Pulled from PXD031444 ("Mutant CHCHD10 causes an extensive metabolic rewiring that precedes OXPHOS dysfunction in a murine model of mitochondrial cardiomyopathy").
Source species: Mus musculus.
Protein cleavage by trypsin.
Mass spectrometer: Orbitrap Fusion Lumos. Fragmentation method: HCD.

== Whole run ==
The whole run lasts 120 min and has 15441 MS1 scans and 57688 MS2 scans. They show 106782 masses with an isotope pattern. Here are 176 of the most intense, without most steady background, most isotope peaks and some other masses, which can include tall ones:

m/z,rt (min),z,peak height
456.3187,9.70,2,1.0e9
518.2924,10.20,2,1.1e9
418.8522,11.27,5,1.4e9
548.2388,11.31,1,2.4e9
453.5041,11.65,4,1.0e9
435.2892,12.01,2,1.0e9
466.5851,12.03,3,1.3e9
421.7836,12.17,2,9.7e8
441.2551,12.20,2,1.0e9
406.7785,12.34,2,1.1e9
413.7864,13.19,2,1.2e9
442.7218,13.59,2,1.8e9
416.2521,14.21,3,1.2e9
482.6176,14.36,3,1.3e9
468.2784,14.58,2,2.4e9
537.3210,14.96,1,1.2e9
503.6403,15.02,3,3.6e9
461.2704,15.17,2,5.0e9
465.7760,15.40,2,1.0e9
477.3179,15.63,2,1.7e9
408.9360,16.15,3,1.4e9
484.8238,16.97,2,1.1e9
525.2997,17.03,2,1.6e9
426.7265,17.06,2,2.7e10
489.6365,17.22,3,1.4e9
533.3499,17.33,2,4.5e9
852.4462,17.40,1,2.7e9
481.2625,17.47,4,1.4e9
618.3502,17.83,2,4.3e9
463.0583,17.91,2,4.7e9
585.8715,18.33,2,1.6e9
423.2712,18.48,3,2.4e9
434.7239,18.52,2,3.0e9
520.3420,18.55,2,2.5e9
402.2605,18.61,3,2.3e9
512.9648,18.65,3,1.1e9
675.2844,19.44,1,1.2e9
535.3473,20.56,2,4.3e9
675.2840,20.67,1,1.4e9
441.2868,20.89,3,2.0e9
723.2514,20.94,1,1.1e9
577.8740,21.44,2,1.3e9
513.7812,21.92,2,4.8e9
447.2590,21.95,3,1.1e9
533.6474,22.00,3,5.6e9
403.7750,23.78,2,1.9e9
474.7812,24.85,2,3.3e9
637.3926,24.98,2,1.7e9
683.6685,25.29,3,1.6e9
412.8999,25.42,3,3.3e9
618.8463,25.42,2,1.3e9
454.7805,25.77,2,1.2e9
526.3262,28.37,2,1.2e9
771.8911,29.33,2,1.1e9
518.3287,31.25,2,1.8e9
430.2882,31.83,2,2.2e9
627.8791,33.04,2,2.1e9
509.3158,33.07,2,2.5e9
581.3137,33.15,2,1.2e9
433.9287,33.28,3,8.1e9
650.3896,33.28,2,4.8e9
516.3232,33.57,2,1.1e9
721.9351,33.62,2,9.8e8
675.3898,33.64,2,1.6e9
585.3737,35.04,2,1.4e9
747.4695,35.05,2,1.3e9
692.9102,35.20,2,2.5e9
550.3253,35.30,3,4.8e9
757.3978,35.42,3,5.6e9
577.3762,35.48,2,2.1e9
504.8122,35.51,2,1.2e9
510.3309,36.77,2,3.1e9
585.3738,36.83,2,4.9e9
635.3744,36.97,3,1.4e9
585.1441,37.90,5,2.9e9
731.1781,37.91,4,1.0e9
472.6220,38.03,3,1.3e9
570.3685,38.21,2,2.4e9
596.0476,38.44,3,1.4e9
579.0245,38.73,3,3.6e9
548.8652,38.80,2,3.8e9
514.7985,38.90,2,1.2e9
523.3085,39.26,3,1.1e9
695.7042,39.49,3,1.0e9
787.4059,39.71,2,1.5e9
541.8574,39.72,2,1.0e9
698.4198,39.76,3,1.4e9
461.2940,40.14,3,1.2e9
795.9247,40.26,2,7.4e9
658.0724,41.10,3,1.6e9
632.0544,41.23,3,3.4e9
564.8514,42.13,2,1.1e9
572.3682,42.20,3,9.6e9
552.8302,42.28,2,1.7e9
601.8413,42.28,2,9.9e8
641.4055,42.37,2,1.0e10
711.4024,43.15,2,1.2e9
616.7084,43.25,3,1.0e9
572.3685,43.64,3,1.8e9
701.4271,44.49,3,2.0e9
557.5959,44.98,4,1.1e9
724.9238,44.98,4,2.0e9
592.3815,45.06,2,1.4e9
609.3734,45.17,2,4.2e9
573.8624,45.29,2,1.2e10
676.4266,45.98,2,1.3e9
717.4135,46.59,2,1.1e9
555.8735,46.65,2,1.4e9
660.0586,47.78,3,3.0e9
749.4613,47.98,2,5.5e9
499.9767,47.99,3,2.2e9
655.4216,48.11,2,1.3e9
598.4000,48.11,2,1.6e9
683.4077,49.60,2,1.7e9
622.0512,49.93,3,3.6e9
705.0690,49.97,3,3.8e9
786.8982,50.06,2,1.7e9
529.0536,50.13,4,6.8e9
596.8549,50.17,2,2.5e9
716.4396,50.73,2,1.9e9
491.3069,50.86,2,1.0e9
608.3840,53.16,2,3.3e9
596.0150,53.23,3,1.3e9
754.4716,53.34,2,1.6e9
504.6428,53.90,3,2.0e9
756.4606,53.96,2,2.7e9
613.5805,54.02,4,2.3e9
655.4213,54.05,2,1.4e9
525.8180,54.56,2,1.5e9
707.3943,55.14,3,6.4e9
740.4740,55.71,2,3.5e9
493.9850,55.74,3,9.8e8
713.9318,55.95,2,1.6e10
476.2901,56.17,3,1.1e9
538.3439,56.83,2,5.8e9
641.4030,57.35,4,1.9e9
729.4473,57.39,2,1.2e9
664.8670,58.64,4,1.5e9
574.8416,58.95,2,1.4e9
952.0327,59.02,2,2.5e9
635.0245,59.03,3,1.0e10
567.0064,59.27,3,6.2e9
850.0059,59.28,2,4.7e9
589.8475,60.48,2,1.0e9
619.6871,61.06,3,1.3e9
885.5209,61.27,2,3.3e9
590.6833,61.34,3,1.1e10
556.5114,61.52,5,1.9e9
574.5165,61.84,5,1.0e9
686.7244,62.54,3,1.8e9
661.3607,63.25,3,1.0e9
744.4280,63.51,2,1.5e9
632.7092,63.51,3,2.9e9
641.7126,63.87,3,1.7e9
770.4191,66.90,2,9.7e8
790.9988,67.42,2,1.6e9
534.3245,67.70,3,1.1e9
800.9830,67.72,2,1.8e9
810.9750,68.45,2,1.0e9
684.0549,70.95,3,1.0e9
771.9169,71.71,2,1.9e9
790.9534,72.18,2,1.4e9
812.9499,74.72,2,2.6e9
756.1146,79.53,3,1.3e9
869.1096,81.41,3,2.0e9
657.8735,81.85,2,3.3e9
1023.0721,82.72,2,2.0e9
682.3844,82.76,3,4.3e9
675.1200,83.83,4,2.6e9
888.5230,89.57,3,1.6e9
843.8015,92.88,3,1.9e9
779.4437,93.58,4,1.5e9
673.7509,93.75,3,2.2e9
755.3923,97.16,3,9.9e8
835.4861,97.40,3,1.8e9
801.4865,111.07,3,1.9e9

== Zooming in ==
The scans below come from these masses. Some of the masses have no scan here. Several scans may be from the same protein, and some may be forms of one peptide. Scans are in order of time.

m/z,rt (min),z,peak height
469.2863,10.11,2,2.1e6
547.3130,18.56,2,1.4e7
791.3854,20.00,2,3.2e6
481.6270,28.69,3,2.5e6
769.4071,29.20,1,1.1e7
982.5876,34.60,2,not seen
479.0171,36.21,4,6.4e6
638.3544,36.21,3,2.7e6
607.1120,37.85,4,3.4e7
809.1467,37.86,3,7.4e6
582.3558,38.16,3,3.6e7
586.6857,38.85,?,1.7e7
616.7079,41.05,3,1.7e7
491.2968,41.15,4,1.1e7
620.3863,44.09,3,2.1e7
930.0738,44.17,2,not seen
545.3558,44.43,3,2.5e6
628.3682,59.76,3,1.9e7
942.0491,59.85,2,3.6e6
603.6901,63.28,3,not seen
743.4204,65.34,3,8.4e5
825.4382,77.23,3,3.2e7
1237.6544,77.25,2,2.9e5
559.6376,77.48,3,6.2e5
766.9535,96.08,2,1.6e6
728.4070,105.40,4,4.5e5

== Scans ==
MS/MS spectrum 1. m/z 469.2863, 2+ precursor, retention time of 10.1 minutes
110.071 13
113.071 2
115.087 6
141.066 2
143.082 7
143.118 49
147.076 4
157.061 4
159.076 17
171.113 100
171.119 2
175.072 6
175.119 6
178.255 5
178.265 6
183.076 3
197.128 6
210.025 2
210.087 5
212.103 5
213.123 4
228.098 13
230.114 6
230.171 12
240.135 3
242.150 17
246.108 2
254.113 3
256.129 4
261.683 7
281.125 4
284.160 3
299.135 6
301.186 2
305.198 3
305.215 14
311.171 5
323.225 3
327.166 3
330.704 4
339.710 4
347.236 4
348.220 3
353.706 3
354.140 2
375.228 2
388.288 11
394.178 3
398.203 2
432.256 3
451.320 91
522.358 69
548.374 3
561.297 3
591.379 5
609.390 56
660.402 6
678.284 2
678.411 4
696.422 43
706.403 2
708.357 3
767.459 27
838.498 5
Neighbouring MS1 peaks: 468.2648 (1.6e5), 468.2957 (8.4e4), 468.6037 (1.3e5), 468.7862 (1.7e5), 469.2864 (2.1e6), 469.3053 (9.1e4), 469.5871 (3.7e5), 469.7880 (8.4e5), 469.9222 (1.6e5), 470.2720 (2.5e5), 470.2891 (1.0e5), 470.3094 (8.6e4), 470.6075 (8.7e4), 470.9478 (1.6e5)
Interpreted peaks: y1 = 451.320, y2 = 522.358, y3 = 609.390, y4 = 696.422, y5 = 767.459, y6 = 838.498, b2 = 171.113, b3 = 242.150, y3-H2O = 591.379, y4-H2O = 678.411, y4-H2O^2 = 339.710, y5-H2O^2 = 375.228, b4-H2O = 311.171, b5-H2O = 398.203, a2 = 143.118, int. AA-CO = 115.087, int. AS-H2O = 141.066, int. AA = 143.082, int. SS-CO = 147.076, int. SS-H2O = 157.061, int. AS = 159.076, int. SS = 175.072, int. AAS-H2O = 212.103, int. ASS-H2O = 228.098, int. AAS = 230.114, int. ASS = 246.108, intact tag = 305.215
Ranking:
1. VAASSAK(tmtpro) (0.99)
From: Methylglutaconyl-CoA hydratase, mitochondrial (Auh, Q9JLZ3)

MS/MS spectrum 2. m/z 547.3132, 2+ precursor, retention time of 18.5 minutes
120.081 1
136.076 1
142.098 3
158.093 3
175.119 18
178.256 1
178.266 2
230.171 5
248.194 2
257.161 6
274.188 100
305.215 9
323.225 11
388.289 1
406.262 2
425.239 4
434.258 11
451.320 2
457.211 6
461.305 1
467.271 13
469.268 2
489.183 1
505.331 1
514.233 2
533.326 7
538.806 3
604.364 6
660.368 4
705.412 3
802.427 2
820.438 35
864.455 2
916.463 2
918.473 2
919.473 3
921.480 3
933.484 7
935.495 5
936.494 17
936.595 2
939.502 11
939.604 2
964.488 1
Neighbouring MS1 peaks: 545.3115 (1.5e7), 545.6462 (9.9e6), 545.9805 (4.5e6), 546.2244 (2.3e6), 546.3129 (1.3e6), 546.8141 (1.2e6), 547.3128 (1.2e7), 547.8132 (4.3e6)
Interpreted peaks: y1 = 175.119, y2 = 274.188, y6 = 660.368, b1 = 434.258, b2 = 533.326, b3 = 604.364, b4 = 705.412, b5 = 820.438, y1-NH3 = 158.093, y2-NH3 = 257.161, b5-H2O = 802.427, a1 = 406.262, a2 = 505.331, intact tag = 305.215
Ranking:
1. (tmtpro)-EVATDVR (0.99)
From: Cold shock domain-containing protein E1 (Csde1, Q91W50)

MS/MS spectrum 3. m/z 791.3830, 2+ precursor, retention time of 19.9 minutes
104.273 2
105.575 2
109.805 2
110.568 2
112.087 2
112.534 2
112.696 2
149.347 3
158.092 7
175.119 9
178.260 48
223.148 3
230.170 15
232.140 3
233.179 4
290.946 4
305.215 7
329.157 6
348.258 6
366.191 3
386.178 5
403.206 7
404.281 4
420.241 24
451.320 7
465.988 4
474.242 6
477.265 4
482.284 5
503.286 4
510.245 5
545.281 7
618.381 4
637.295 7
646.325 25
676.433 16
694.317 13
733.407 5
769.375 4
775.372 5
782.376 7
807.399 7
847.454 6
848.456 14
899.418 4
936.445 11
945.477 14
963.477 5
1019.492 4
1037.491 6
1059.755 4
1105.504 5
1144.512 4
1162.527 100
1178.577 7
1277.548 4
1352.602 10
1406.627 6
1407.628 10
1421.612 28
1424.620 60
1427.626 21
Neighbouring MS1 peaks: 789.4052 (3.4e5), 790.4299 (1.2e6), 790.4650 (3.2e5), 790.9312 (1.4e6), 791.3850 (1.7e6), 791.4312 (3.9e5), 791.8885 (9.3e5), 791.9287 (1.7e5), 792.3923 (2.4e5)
Interpreted peaks: y1 = 175.119, y2 = 232.140, y4 = 403.206, y5 = 474.242, y6 = 545.281, y7 = 646.325, y8 = 775.372, y10 = 945.477, y11 = 1105.504, y12 = 1162.527, b1 = 420.241, b2 = 477.265, b3 = 637.295, b4 = 694.317, b5 = 807.399, b6 = 936.445, b7 = 1037.491, y1-NH3 = 158.092, y3-NH3 = 329.157, y4-NH3 = 386.178, y12-H2O = 1144.512, b7-H2O = 1019.492, prec-H2O^2 = 782.376, R-NH3 immonium = 112.087, intact tag = 305.215
Ranking:
1. (tmtpro)-DGC(cam)GLETAAGNGR (0.99)
From: Prefoldin subunit 3 (Vbp1, P61759)
Probable second peptide in the scan: (tmtpro)-VVDDHVEVHAR/2 at m/z 790.43, with y4 = 482.284, b3 = 618.381, b4 = 733.407, y7 = 847.454

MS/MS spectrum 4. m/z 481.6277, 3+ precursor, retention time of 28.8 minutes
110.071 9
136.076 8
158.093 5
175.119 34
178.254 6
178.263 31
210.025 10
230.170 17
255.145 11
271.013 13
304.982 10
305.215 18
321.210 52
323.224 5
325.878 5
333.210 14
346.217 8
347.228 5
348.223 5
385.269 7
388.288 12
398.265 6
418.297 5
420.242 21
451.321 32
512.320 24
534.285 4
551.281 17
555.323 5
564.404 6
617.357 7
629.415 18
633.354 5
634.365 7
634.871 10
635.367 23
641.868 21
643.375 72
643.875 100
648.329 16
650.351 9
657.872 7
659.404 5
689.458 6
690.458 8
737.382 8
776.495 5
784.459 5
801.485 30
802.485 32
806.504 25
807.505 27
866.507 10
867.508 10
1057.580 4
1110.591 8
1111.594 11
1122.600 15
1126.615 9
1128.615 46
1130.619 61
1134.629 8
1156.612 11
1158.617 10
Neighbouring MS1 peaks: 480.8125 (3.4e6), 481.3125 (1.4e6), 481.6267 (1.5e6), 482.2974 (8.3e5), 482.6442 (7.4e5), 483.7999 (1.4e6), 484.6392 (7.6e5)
Interpreted peaks: y1 = 175.119, y6^2 = 512.320, b1 = 420.242, b2 = 551.281, b3 = 650.351, b4 = 737.382, y1-NH3 = 158.093, y3-NH3 = 689.458, y4-NH3 = 776.495, intact tag = 305.215
Ranking:
1. (tmtpro)-DMVSVK(tmtpro)R (0.90)
From: Glycine--tRNA ligase (Gars1, Q9CZD3)

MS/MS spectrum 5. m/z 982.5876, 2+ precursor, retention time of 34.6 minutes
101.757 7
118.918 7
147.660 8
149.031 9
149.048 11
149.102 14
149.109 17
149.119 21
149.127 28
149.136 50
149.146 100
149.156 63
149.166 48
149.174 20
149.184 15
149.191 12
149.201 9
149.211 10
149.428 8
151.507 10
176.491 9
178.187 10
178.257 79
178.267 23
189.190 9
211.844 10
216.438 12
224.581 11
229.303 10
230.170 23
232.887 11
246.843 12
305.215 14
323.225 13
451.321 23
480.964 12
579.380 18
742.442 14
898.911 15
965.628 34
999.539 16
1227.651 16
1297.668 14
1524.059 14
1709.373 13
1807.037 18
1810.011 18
Interpreted peaks: y1 = 451.321, y2 = 579.380, y3 = 742.442, y5 = 999.539, y7 = 1227.651, b3 = 965.628, intact tag = 305.215
Ranking:
1. (tmtpro)-K(tmtpro)LDEQYQK(tmtpro) (0.90)
From: Prefoldin subunit 3 (Vbp1, P61759)

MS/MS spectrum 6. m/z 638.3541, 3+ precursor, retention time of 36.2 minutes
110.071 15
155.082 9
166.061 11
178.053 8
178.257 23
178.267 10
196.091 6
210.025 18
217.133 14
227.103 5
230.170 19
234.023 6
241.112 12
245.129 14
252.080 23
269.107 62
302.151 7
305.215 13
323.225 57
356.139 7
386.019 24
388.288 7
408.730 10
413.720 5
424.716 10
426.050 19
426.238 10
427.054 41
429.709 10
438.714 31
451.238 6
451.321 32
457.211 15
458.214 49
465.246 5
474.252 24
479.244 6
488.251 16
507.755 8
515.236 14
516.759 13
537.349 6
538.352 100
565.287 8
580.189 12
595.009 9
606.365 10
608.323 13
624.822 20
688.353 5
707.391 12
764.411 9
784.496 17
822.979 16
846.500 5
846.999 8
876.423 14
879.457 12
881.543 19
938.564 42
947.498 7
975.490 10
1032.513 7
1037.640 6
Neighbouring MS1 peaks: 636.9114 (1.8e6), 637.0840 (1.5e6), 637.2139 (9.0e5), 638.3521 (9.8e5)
Interpreted peaks: y1 = 451.321, y2 = 538.352, y4 = 784.496, y5 = 881.543, y6 = 938.564, y7 = 1037.640, b5 = 876.423, b5^2 = 438.714, b6 = 975.490, b6^2 = 488.251, b7 = 1032.513, b7^2 = 516.759, b8^2 = 565.287, b10^2 = 688.353, b5-H2O^2 = 429.709, b6-H2O^2 = 479.244, b7-H2O^2 = 507.755, a6 = 947.498, int. GPF = 302.151, H immonium = 110.071, intact tag = 305.215
Ranking:
1. (tmtpro)-MHSSEVGPFVSK(tmtpro) (0.99)
From: Methylglutaconyl-CoA hydratase, mitochondrial (Auh, Q9JLZ3)

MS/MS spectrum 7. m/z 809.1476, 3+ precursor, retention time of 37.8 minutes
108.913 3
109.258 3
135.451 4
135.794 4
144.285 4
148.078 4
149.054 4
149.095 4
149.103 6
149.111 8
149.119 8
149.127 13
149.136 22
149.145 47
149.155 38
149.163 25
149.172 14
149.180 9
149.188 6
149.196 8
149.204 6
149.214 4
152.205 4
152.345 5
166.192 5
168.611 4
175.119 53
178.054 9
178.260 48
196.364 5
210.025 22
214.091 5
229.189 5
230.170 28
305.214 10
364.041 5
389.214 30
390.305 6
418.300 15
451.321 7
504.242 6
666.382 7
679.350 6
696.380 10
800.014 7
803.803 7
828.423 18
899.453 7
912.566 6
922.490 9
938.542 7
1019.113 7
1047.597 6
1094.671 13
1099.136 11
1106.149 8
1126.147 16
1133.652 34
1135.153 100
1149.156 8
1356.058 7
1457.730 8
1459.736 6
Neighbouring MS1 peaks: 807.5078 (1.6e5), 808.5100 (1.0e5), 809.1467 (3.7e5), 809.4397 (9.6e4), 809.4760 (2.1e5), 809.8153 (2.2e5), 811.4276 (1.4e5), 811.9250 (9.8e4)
Interpreted peaks: y1 = 175.119, y3 = 389.214, y4 = 504.242, y7 = 828.423, y8 = 899.453, y9^2 = 666.382, b1 = 418.300, b4 = 1094.671, b10^2 = 1019.113, b12^2 = 1126.147, a1 = 390.305, intact tag = 305.214
Ranking:
1. (tmtpro)-LK(tmtpro)EDK(tmtpro)APQVDVDR (0.99)
From: Glycine--tRNA ligase (Gars1, Q9CZD3)

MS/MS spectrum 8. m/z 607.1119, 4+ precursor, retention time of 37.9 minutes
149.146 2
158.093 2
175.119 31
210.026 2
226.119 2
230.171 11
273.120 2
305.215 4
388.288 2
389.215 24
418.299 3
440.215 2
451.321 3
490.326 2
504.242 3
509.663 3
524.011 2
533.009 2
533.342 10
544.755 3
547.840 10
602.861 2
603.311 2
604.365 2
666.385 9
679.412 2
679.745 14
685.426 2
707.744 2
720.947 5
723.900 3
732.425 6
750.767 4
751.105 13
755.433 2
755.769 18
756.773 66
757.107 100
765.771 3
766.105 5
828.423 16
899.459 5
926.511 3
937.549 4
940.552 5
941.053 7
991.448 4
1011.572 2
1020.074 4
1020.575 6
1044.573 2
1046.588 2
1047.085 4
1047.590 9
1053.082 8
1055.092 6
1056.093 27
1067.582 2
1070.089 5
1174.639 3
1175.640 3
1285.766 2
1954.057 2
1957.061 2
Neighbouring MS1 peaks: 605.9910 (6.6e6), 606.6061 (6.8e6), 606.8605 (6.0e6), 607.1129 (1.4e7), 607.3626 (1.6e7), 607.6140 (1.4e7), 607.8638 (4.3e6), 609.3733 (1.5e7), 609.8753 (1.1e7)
The same neutral mass as scan 7, at another charge and at about the same time. Shared peaks include scan 7's b1, y1, y3, y4, y7, y8 and y9^2.
Interpreted peaks: y1 = 175.119, y3 = 389.215, y4 = 504.242, y5 = 603.311, y7 = 828.423, y8 = 899.459, y9^2 = 666.385, y10^2 = 723.900, b1 = 418.299, b3^2 = 490.326, b4^2 = 547.840, b5^3 = 509.663, b6^3 = 533.342, b10^3 = 679.745, b12^3 = 751.105, y1-NH3 = 158.093, y2-NH3 = 273.120, prec-NH3^4 = 602.861, int. PQVD = 440.215, intact tag = 305.215
Ranking:
1. (tmtpro)-LK(tmtpro)EDK(tmtpro)APQVDVDR (0.99)
From: Glycine--tRNA ligase (Gars1, Q9CZD3)

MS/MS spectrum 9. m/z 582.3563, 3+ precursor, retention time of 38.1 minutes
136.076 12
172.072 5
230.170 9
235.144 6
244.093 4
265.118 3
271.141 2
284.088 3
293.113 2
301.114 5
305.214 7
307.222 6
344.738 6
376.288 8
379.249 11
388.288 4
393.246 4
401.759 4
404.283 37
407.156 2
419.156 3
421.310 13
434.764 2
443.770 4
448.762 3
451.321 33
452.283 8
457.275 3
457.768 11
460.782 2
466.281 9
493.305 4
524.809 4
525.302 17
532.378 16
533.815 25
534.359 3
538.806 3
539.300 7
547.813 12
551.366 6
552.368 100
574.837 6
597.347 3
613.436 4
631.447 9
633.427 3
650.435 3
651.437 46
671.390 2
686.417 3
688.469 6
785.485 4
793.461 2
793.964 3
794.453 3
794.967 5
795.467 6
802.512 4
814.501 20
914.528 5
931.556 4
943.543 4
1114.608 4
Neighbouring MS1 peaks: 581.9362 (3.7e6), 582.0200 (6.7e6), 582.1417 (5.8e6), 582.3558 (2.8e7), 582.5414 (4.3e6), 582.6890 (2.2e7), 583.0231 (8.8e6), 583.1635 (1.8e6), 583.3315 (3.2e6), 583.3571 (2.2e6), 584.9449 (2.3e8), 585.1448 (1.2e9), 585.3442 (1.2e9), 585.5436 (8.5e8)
Interpreted peaks: y1 = 451.321, y2 = 552.368, y3 = 651.437, y8^2 = 671.390, b1 = 404.283, b6^2 = 547.813, b7^2 = 597.347, y2-H2O = 534.359, y3-H2O = 633.427, b6-H2O^2 = 538.806, b6-NH3^2 = 539.300, a1 = 376.288, int. YE-CO = 265.118, int. YE = 293.113, Y immonium = 136.076, intact tag = 305.214
Ranking:
1. (tmtpro)-VYELERVTK(tmtpro) (0.30)
From: 2-(3-amino-3-carboxypropyl)histidine synthase subunit 2 (Dph2, Q9CR25), if the peptide is right

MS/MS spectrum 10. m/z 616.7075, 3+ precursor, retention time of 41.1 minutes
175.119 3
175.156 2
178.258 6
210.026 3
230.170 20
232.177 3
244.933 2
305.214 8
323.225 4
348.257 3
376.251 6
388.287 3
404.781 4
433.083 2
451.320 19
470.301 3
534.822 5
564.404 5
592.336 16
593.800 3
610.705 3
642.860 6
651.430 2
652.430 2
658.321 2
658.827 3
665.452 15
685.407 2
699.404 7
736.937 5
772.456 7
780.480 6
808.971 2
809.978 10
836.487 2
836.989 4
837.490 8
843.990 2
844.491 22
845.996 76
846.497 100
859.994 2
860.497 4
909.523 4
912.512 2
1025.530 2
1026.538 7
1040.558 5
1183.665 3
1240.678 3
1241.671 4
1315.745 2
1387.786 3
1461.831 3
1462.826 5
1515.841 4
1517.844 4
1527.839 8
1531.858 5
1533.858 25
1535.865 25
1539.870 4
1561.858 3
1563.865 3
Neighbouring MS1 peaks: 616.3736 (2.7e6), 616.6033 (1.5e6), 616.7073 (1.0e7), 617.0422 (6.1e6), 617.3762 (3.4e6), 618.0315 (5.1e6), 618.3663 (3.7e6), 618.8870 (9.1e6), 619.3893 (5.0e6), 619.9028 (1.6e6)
Interpreted peaks: y1 = 451.320, y2 = 564.404, y3 = 665.452, y4 = 780.480, y5 = 909.523, y6 = 1040.558, y7^2 = 736.937, b1 = 376.251, b2^2 = 404.781, b3^2 = 470.301, b4^2 = 534.822, b5 = 1183.665, b5^2 = 592.336, b6^2 = 642.860, b7^2 = 699.404, a1 = 348.257, prec-H2O^3 = 610.705, intact tag = 305.214
Ranking:
1. (tmtpro)-AK(tmtpro)MEDTLK(tmtpro) (0.99)
From: Glycine--tRNA ligase (Gars1, Q9CZD3)

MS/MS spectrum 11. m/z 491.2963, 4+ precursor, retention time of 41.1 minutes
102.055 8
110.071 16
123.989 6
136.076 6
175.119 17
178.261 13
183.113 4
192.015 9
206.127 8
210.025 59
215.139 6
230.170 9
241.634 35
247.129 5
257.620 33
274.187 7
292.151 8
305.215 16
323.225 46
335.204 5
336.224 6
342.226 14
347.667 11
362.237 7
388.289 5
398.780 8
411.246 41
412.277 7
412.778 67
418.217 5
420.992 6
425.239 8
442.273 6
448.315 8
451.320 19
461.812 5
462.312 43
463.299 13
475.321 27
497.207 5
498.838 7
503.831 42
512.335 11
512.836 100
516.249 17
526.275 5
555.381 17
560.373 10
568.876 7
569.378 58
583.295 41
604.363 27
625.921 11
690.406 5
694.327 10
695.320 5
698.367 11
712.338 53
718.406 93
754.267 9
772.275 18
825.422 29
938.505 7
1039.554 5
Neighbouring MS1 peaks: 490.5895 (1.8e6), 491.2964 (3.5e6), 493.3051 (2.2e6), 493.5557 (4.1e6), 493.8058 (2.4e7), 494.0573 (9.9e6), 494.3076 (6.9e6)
Interpreted peaks: y1 = 175.119, y2 = 274.187, y3 = 411.246, y3^2 = 206.127, y4 = 526.275, y5 = 583.295, y5^2 = 292.151, y6 = 712.338, y7 = 825.422, y8 = 938.505, y9 = 1039.554, b2^2 = 412.778, b3^2 = 462.312, b4^2 = 512.836, b5^2 = 569.378, b6^2 = 625.921, y6-H2O = 694.327, y6-H2O^2 = 347.667, b4-H2O^2 = 503.831, b5-H2O^2 = 560.373, int. TL = 215.139, E immonium = 102.055, H immonium = 110.071, intact tag = 305.215
Ranking:
1. (tmtpro)-SK(tmtpro)VTLLEGDHVR (0.99)
From: Cold shock domain-containing protein E1 (Csde1, Q91W50)

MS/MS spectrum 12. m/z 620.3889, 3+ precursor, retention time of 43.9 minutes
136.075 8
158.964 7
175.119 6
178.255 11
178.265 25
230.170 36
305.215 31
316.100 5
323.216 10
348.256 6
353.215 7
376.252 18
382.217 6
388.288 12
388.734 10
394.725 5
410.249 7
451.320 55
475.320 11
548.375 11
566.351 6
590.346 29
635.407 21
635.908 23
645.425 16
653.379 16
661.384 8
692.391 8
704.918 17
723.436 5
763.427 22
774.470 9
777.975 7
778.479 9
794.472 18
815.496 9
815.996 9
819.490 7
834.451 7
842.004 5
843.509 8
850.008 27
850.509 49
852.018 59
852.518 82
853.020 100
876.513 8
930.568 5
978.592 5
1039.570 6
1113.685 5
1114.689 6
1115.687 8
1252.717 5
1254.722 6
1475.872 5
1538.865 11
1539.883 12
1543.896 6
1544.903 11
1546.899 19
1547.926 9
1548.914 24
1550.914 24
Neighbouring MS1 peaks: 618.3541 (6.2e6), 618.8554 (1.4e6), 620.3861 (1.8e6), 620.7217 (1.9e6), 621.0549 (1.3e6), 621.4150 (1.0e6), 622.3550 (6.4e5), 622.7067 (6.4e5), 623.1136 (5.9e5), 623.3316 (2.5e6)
Interpreted peaks: y1 = 451.320, y2 = 566.351, y3 = 653.379, y6^2 = 635.407, b1 = 376.252, b2 = 475.320, b3 = 590.346, b4 = 661.384, b5 = 774.470, b8^2 = 704.918, a1 = 348.256, intact tag = 305.215, y6^2 iso1 = 635.908
Ranking:
1. (tmtpro)-AVDALK(tmtpro)SDK(tmtpro) (0.99)
From: Methylglutaconyl-CoA hydratase, mitochondrial (Auh, Q9JLZ3)

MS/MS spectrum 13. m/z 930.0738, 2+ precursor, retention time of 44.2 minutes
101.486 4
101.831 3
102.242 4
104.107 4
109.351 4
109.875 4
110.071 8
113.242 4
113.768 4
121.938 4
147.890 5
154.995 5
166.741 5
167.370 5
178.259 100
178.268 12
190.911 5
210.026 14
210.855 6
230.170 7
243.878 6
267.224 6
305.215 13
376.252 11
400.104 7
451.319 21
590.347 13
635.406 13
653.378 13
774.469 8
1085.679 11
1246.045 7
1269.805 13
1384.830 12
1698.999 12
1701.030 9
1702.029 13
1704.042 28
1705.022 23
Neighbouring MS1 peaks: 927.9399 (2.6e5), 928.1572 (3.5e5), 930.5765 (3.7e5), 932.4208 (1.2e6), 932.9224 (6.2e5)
Same neutral mass as scan 12, at another charge and at about the same time. Recurring here: scan 12's b1, b3, b5, y1, y3 and y6^2.
Interpreted peaks: y1 = 451.319, y3 = 653.378, y4 = 1085.679, y6 = 1269.805, y6^2 = 635.406, y7 = 1384.830, b1 = 376.252, b3 = 590.347, b5 = 774.469, intact tag = 305.215
Ranking:
1. (tmtpro)-AVDALK(tmtpro)SDK(tmtpro) (0.99)
From: Methylglutaconyl-CoA hydratase, mitochondrial (Auh, Q9JLZ3)

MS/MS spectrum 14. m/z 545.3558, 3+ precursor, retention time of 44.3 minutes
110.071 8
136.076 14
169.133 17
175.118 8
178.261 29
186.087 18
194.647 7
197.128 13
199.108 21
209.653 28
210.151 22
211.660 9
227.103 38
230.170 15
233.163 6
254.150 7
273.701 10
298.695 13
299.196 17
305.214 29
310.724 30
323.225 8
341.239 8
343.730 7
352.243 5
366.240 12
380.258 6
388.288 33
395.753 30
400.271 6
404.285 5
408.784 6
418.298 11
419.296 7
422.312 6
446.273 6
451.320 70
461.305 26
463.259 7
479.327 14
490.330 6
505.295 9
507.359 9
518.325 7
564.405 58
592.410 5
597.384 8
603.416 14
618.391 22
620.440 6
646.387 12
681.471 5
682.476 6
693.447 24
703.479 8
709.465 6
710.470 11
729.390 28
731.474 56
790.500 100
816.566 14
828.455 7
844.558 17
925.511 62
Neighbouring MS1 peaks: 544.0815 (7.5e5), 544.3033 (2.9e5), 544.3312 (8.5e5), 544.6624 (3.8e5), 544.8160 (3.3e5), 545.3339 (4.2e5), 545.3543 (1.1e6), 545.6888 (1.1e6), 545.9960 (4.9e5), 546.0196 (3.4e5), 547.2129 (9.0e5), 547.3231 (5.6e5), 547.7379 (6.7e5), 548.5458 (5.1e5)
Interpreted peaks: y1 = 451.320, y2 = 564.405, y3 = 693.447, y4 = 790.500, y4^2 = 395.753, b2^2 = 273.701, b3 = 603.416, b4 = 731.474, b4^2 = 366.240, b5 = 844.558, a4 = 703.479, a5 = 816.566, int. K(tmtpro)GQ = 618.391, intact tag = 305.214
Ranking:
1. LK(tmtpro)GQIPEIK(tmtpro) (0.99)
From: Prefoldin subunit 3 (Vbp1, P61759)

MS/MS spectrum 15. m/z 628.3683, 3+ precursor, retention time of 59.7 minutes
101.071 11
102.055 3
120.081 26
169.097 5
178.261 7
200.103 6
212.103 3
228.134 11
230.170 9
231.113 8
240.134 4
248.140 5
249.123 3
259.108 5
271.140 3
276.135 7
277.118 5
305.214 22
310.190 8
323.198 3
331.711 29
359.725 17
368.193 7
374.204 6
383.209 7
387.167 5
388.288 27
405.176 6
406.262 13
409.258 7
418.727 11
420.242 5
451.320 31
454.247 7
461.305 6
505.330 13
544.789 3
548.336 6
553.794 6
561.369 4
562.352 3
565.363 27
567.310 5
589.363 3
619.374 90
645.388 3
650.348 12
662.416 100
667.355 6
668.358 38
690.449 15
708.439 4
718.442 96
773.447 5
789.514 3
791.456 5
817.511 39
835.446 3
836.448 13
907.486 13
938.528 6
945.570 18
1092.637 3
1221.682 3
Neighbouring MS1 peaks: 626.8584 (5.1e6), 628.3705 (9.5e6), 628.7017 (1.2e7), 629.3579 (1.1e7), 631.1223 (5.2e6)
Interpreted peaks: y1 = 451.320, y2 = 565.363, y3 = 662.416, y3^2 = 331.711, y4 = 791.456, y5 = 938.528, b1 = 406.262, b2 = 505.330, b3 = 619.374, b4 = 718.442, b5 = 817.511, b6 = 945.570, b7 = 1092.637, b8 = 1221.682, y2-NH3 = 548.336, y3-NH3 = 645.388, y3-NH3^2 = 323.198, y4-H2O = 773.447, a4 = 690.449, a5 = 789.514, int. PN = 212.103, int. VQ = 228.134, int. QF-CO = 248.140, int. FE-CO = 249.123, int. FE-H2O = 259.108, int. QF = 276.135, int. FE = 277.118, int. QFE-H2O = 387.167, int. QFE = 405.176, Q immonium = 101.071, E immonium = 102.055, F immonium = 120.081, intact tag = 305.214
Ranking:
1. (tmtpro)-TVNVVQFEPNK(tmtpro) (0.99)
From: Glycine--tRNA ligase (Gars1, Q9CZD3)

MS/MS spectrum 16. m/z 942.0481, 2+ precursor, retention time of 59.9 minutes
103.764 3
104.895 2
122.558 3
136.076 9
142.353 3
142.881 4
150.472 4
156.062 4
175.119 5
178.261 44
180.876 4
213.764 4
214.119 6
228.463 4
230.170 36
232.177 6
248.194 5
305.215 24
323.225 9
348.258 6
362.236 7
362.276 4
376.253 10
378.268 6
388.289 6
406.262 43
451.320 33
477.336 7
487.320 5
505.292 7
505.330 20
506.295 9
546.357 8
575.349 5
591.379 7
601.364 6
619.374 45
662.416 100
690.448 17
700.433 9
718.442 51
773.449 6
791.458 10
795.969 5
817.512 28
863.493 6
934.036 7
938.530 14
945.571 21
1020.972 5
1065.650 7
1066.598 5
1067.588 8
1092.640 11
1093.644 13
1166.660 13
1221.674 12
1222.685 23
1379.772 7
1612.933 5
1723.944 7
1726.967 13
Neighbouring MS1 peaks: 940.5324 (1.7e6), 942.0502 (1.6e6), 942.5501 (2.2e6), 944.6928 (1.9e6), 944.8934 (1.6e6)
The same neutral mass as scan 15, in a different charge state and at about the same time. Shared peaks include that scan's b5, b6, b7, b8, y1, y3, y4 and y5.
Interpreted peaks: y1 = 451.320, y3 = 662.416, y4 = 791.458, y5 = 938.530, b1 = 406.262, b2 = 505.330, b3 = 619.374, b4 = 718.442, b5 = 817.512, b6 = 945.571, b7 = 1092.640, b8 = 1221.674, y4-H2O = 773.449, b2-H2O = 487.320, b3-H2O = 601.364, b4-H2O = 700.433, a1 = 378.268, a2 = 477.336, a3 = 591.379, a4 = 690.448, int. VN = 214.119, intact tag = 305.215, b7 iso1 = 1093.644
Ranking:
1. (tmtpro)-TVNVVQFEPNK(tmtpro) (0.99)
From: Glycine--tRNA ligase (Gars1, Q9CZD3)

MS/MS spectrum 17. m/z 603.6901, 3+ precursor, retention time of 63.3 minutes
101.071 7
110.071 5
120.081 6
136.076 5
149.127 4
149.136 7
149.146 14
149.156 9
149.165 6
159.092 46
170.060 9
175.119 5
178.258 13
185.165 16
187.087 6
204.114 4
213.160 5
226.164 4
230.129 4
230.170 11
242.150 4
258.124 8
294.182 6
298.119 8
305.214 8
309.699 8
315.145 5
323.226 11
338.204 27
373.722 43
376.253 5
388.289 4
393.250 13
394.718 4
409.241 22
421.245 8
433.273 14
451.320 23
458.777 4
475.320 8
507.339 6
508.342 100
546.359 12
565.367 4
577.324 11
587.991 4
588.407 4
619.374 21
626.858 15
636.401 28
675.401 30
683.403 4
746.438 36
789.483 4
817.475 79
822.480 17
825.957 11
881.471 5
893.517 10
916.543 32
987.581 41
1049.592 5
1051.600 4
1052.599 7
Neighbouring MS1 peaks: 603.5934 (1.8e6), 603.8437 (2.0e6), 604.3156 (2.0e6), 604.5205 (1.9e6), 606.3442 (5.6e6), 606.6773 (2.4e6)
Interpreted peaks: y1 = 451.320, y1^2 = 226.164, y2 = 508.342, y3 = 636.401, y4 = 822.480, y5 = 893.517, b1 = 433.273, b2 = 546.359, b3 = 675.401, b4 = 746.438, b5 = 817.475, b6 = 916.543, b7 = 987.581, y3-NH3 = 619.374, a5 = 789.483, int. AW-CO = 230.129, int. AAV = 242.150, int. AW = 258.124, int. WQ = 315.145, Q immonium = 101.071, W immonium = 159.092, intact tag = 305.214
Ranking:
1. (tmtpro)-QLEAAVAWQGK(tmtpro) (0.99)
From: Protein misato homolog 1 (Msto1, Q2YDW2)

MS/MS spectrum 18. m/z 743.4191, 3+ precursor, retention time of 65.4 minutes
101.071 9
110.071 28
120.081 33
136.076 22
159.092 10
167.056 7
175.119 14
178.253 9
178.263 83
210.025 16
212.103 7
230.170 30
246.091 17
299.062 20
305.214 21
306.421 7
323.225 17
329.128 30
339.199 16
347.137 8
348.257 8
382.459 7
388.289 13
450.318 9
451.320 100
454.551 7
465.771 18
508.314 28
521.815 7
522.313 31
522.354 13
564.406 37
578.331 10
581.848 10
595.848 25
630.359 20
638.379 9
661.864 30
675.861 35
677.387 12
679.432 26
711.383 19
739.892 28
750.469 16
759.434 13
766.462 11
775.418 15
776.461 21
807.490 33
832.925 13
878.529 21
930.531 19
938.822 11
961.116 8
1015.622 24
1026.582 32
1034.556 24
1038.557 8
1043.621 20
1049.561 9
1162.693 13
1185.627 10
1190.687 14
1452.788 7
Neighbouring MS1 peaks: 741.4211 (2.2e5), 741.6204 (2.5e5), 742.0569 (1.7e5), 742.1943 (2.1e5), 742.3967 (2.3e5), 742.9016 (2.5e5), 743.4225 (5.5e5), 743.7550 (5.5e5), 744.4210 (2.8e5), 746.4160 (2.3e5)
Interpreted peaks: y1 = 451.320, y2 = 564.406, y3 = 679.432, y4 = 750.469, y5 = 807.490, y6 = 878.529, y7 = 1038.557, y8 = 1185.627, y11 = 1452.788, b3 = 677.387, b3^2 = 339.199, b4 = 776.461, b6 = 930.531, b6^2 = 465.771, b7 = 1043.621, b7^2 = 522.313, b8 = 1190.687, b8^2 = 595.848, b9^2 = 675.861, b10^2 = 711.383, b11^2 = 739.892, b12^2 = 775.418, b13^2 = 832.925, b4-NH3 = 759.434, a7 = 1015.622, a8 = 1162.693, F immonium = 120.081, intact tag = 305.214
Ranking:
1. (tmtpro)-RSEVPGIFC(cam)AGADLK(tmtpro) (0.99)
From: Methylglutaconyl-CoA hydratase, mitochondrial (Auh, Q9JLZ3)

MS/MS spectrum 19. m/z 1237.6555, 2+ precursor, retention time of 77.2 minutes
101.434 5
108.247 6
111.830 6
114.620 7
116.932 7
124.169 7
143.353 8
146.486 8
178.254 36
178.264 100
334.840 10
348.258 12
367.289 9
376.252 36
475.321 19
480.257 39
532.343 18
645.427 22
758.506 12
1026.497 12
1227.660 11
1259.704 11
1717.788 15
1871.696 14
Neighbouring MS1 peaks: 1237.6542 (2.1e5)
Interpreted peaks: y4 = 480.257, b1 = 376.252, b2 = 475.321, b3 = 532.343, b4 = 645.427, b5 = 758.506, a1 = 348.258
Ranking:
1. (tmtpro)-AVGLISHVLEQNQEGDAAYR (0.90)
From: Methylglutaconyl-CoA hydratase, mitochondrial (Auh, Q9JLZ3)

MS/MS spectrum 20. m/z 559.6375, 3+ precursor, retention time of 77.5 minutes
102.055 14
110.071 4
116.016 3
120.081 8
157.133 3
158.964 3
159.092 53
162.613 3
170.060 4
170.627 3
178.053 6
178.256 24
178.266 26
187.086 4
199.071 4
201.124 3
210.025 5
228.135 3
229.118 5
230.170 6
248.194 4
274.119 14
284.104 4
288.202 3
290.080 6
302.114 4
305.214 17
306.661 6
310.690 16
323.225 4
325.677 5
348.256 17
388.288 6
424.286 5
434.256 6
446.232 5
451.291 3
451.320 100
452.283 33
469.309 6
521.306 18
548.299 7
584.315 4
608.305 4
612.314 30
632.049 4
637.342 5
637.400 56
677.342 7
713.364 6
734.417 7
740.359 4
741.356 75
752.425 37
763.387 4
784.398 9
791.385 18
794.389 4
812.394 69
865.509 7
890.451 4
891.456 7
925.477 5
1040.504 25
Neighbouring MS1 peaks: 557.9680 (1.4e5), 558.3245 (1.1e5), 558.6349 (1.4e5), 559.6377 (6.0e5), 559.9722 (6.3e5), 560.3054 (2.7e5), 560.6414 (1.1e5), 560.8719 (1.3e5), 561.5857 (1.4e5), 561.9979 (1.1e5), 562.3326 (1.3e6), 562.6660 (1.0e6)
Interpreted peaks: y1 = 451.320, y2 = 637.400, y3 = 752.425, y4 = 865.509, b1 = 452.283, b2 = 612.314, b3 = 741.356, b4 = 812.394, b5 = 925.477, b6 = 1040.504, y2-NH3^2 = 310.690, y3-H2O = 734.417, b4-H2O = 794.389, a1 = 424.286, a2 = 584.315, a3 = 713.364, a4 = 784.398, int. LD-CO = 201.124, int. LD = 229.118, int. DW-CO = 274.119, int. C(cam)E = 290.080, int. DW = 302.114, E immonium = 102.055, F immonium = 120.081, W immonium = 159.092, intact tag = 305.214
Ranking:
1. (tmtpro)-FC(cam)EALDWK(tmtpro) (0.99)
From: Adhesion G protein-coupled receptor L2 (Adgrl2, Q8JZZ7)

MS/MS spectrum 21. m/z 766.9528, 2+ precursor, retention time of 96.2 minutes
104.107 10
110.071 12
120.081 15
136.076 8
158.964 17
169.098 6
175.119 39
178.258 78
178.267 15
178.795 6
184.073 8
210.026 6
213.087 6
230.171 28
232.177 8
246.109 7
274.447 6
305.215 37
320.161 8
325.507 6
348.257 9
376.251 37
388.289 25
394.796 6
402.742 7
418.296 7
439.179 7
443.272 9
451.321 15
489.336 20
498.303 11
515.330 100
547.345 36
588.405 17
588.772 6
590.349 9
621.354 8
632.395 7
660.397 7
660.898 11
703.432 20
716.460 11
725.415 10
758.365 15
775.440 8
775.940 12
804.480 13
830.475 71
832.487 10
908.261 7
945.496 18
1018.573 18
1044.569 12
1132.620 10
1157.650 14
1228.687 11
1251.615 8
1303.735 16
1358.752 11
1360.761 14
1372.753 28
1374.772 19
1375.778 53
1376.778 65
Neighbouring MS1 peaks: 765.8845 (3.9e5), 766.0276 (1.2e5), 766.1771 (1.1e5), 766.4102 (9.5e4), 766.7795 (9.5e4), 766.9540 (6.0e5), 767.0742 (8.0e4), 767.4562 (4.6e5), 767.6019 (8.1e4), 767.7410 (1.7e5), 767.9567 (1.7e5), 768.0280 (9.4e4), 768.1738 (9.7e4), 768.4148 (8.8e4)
Interpreted peaks: y1 = 175.119, y4 = 515.330, y7 = 830.475, y8 = 945.496, y9 = 1044.569, y10 = 1157.650, b1 = 376.251, b2 = 489.336, b3 = 588.405, b4 = 703.432, b5 = 804.480, b7 = 1018.573, b8 = 1132.620, y4-NH3 = 498.303, a1 = 348.257, intact tag = 305.215
Ranking:
1. (tmtpro)-AIVDTVDNLLR (0.99)
From: Adhesion G protein-coupled receptor L2 (Adgrl2, Q8JZZ7)

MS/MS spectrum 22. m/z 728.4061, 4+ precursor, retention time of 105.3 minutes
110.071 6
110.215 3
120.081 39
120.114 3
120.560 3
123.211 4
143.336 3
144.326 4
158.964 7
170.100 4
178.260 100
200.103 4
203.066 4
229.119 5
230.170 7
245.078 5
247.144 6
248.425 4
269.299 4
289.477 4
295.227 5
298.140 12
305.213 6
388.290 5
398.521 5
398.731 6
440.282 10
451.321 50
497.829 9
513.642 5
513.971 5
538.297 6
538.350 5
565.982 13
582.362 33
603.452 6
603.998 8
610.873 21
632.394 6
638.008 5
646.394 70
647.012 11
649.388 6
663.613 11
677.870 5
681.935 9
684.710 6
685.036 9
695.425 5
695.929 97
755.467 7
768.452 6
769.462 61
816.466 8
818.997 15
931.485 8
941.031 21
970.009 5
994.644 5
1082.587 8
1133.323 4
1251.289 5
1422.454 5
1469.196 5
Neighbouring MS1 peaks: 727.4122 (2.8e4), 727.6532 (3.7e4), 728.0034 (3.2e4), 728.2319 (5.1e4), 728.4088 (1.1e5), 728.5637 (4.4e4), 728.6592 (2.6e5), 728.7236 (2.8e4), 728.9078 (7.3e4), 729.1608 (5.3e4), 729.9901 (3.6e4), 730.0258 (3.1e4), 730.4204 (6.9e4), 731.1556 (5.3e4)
Interpreted peaks: y1 = 451.321, y2 = 582.362, y4 = 816.466, y5 = 931.485, b6 = 994.644, b6^2 = 497.829, b8^2 = 610.873, b9^2 = 646.394, b10^2 = 695.929, b11^2 = 769.462, b12^2 = 818.997, b14^2 = 941.031, b17-H2O^2 = 1082.587, int. DS = 203.066, int. VE = 229.119, int. ED = 245.078, int. VF = 247.144, int. PEA = 298.140, H immonium = 110.071, F immonium = 120.081, intact tag = 305.213
Ranking:
1. (tmtpro)-RLHLGIPEAVFVEDVDSFMK(tmtpro) (0.99)
From: Prefoldin subunit 3 (Vbp1, P61759)

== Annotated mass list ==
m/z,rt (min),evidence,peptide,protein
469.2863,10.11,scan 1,VAASSAK(tmtpro),Auh
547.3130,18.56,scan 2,(tmtpro)-EVATDVR,Csde1
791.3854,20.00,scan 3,(tmtpro)-DGC(cam)GLETAAGNGR,Vbp1
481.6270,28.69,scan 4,(tmtpro)-DMVSVK(tmtpro)R,Gars1
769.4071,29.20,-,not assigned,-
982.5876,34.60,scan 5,(tmtpro)-K(tmtpro)LDEQYQK(tmtpro),Vbp1
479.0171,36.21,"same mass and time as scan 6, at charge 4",(tmtpro)-MHSSEVGPFVSK(tmtpro),Auh
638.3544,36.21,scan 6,(tmtpro)-MHSSEVGPFVSK(tmtpro),Auh
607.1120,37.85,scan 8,(tmtpro)-LK(tmtpro)EDK(tmtpro)APQVDVDR,Gars1
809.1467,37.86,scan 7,(tmtpro)-LK(tmtpro)EDK(tmtpro)APQVDVDR,Gars1
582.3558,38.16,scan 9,(tmtpro)-VYELERVTK(tmtpro) (only a guess),"Dph2, if the peptide is right"
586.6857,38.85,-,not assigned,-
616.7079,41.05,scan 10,(tmtpro)-AK(tmtpro)MEDTLK(tmtpro),Gars1
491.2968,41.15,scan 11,(tmtpro)-SK(tmtpro)VTLLEGDHVR,Csde1
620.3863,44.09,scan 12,(tmtpro)-AVDALK(tmtpro)SDK(tmtpro),Auh
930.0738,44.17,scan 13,(tmtpro)-AVDALK(tmtpro)SDK(tmtpro),Auh
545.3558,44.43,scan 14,LK(tmtpro)GQIPEIK(tmtpro),Vbp1
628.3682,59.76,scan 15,(tmtpro)-TVNVVQFEPNK(tmtpro),Gars1
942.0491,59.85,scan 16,(tmtpro)-TVNVVQFEPNK(tmtpro),Gars1
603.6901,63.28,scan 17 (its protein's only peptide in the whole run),(tmtpro)-QLEAAVAWQGK(tmtpro),Msto1 (rests on one peptide)
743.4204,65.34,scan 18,(tmtpro)-RSEVPGIFC(cam)AGADLK(tmtpro),Auh
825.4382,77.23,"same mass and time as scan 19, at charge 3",(tmtpro)-AVGLISHVLEQNQEGDAAYR,Auh
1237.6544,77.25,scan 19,(tmtpro)-AVGLISHVLEQNQEGDAAYR,Auh
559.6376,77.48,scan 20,(tmtpro)-FC(cam)EALDWK(tmtpro),Adgrl2
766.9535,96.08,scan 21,(tmtpro)-AIVDTVDNLLR,Adgrl2
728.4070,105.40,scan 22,(tmtpro)-RLHLGIPEAVFVEDVDSFMK(tmtpro),Vbp1

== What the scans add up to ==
- Scans 1, 6, 12, 13, 18 and 19: 5 peptides of Methylglutaconyl-CoA hydratase, mitochondrial (Auh, Q9JLZ3). These scans cover residues 89-97, 105-119, 124-135, 173-179 and 225-244 of its 314 residues.
- Scans 2 and 11: 2 peptides of Cold shock domain-containing protein E1 (Csde1, Q91W50). These scans cover residues 240-246 and 306-317 of its 798 residues.
- Scans 3, 5, 14 and 22: 4 peptides of Prefoldin subunit 3 (Vbp1, P61759). These scans cover residues 6-38, 51-58 and 73-81 of its 196 residues.
- Scans 4, 7, 8, 10, 15 and 16: 4 peptides of Glycine--tRNA ligase (Gars1, Q9CZD3). These scans cover residues 71-83, 112-119, 481-491 and 544-550 of its 729 residues.
- Scans 20 and 21: 2 peptides of Adhesion G protein-coupled receptor L2 (Adgrl2, Q8JZZ7). These scans cover residues 472-479 and 612-622 of its 1487 residues.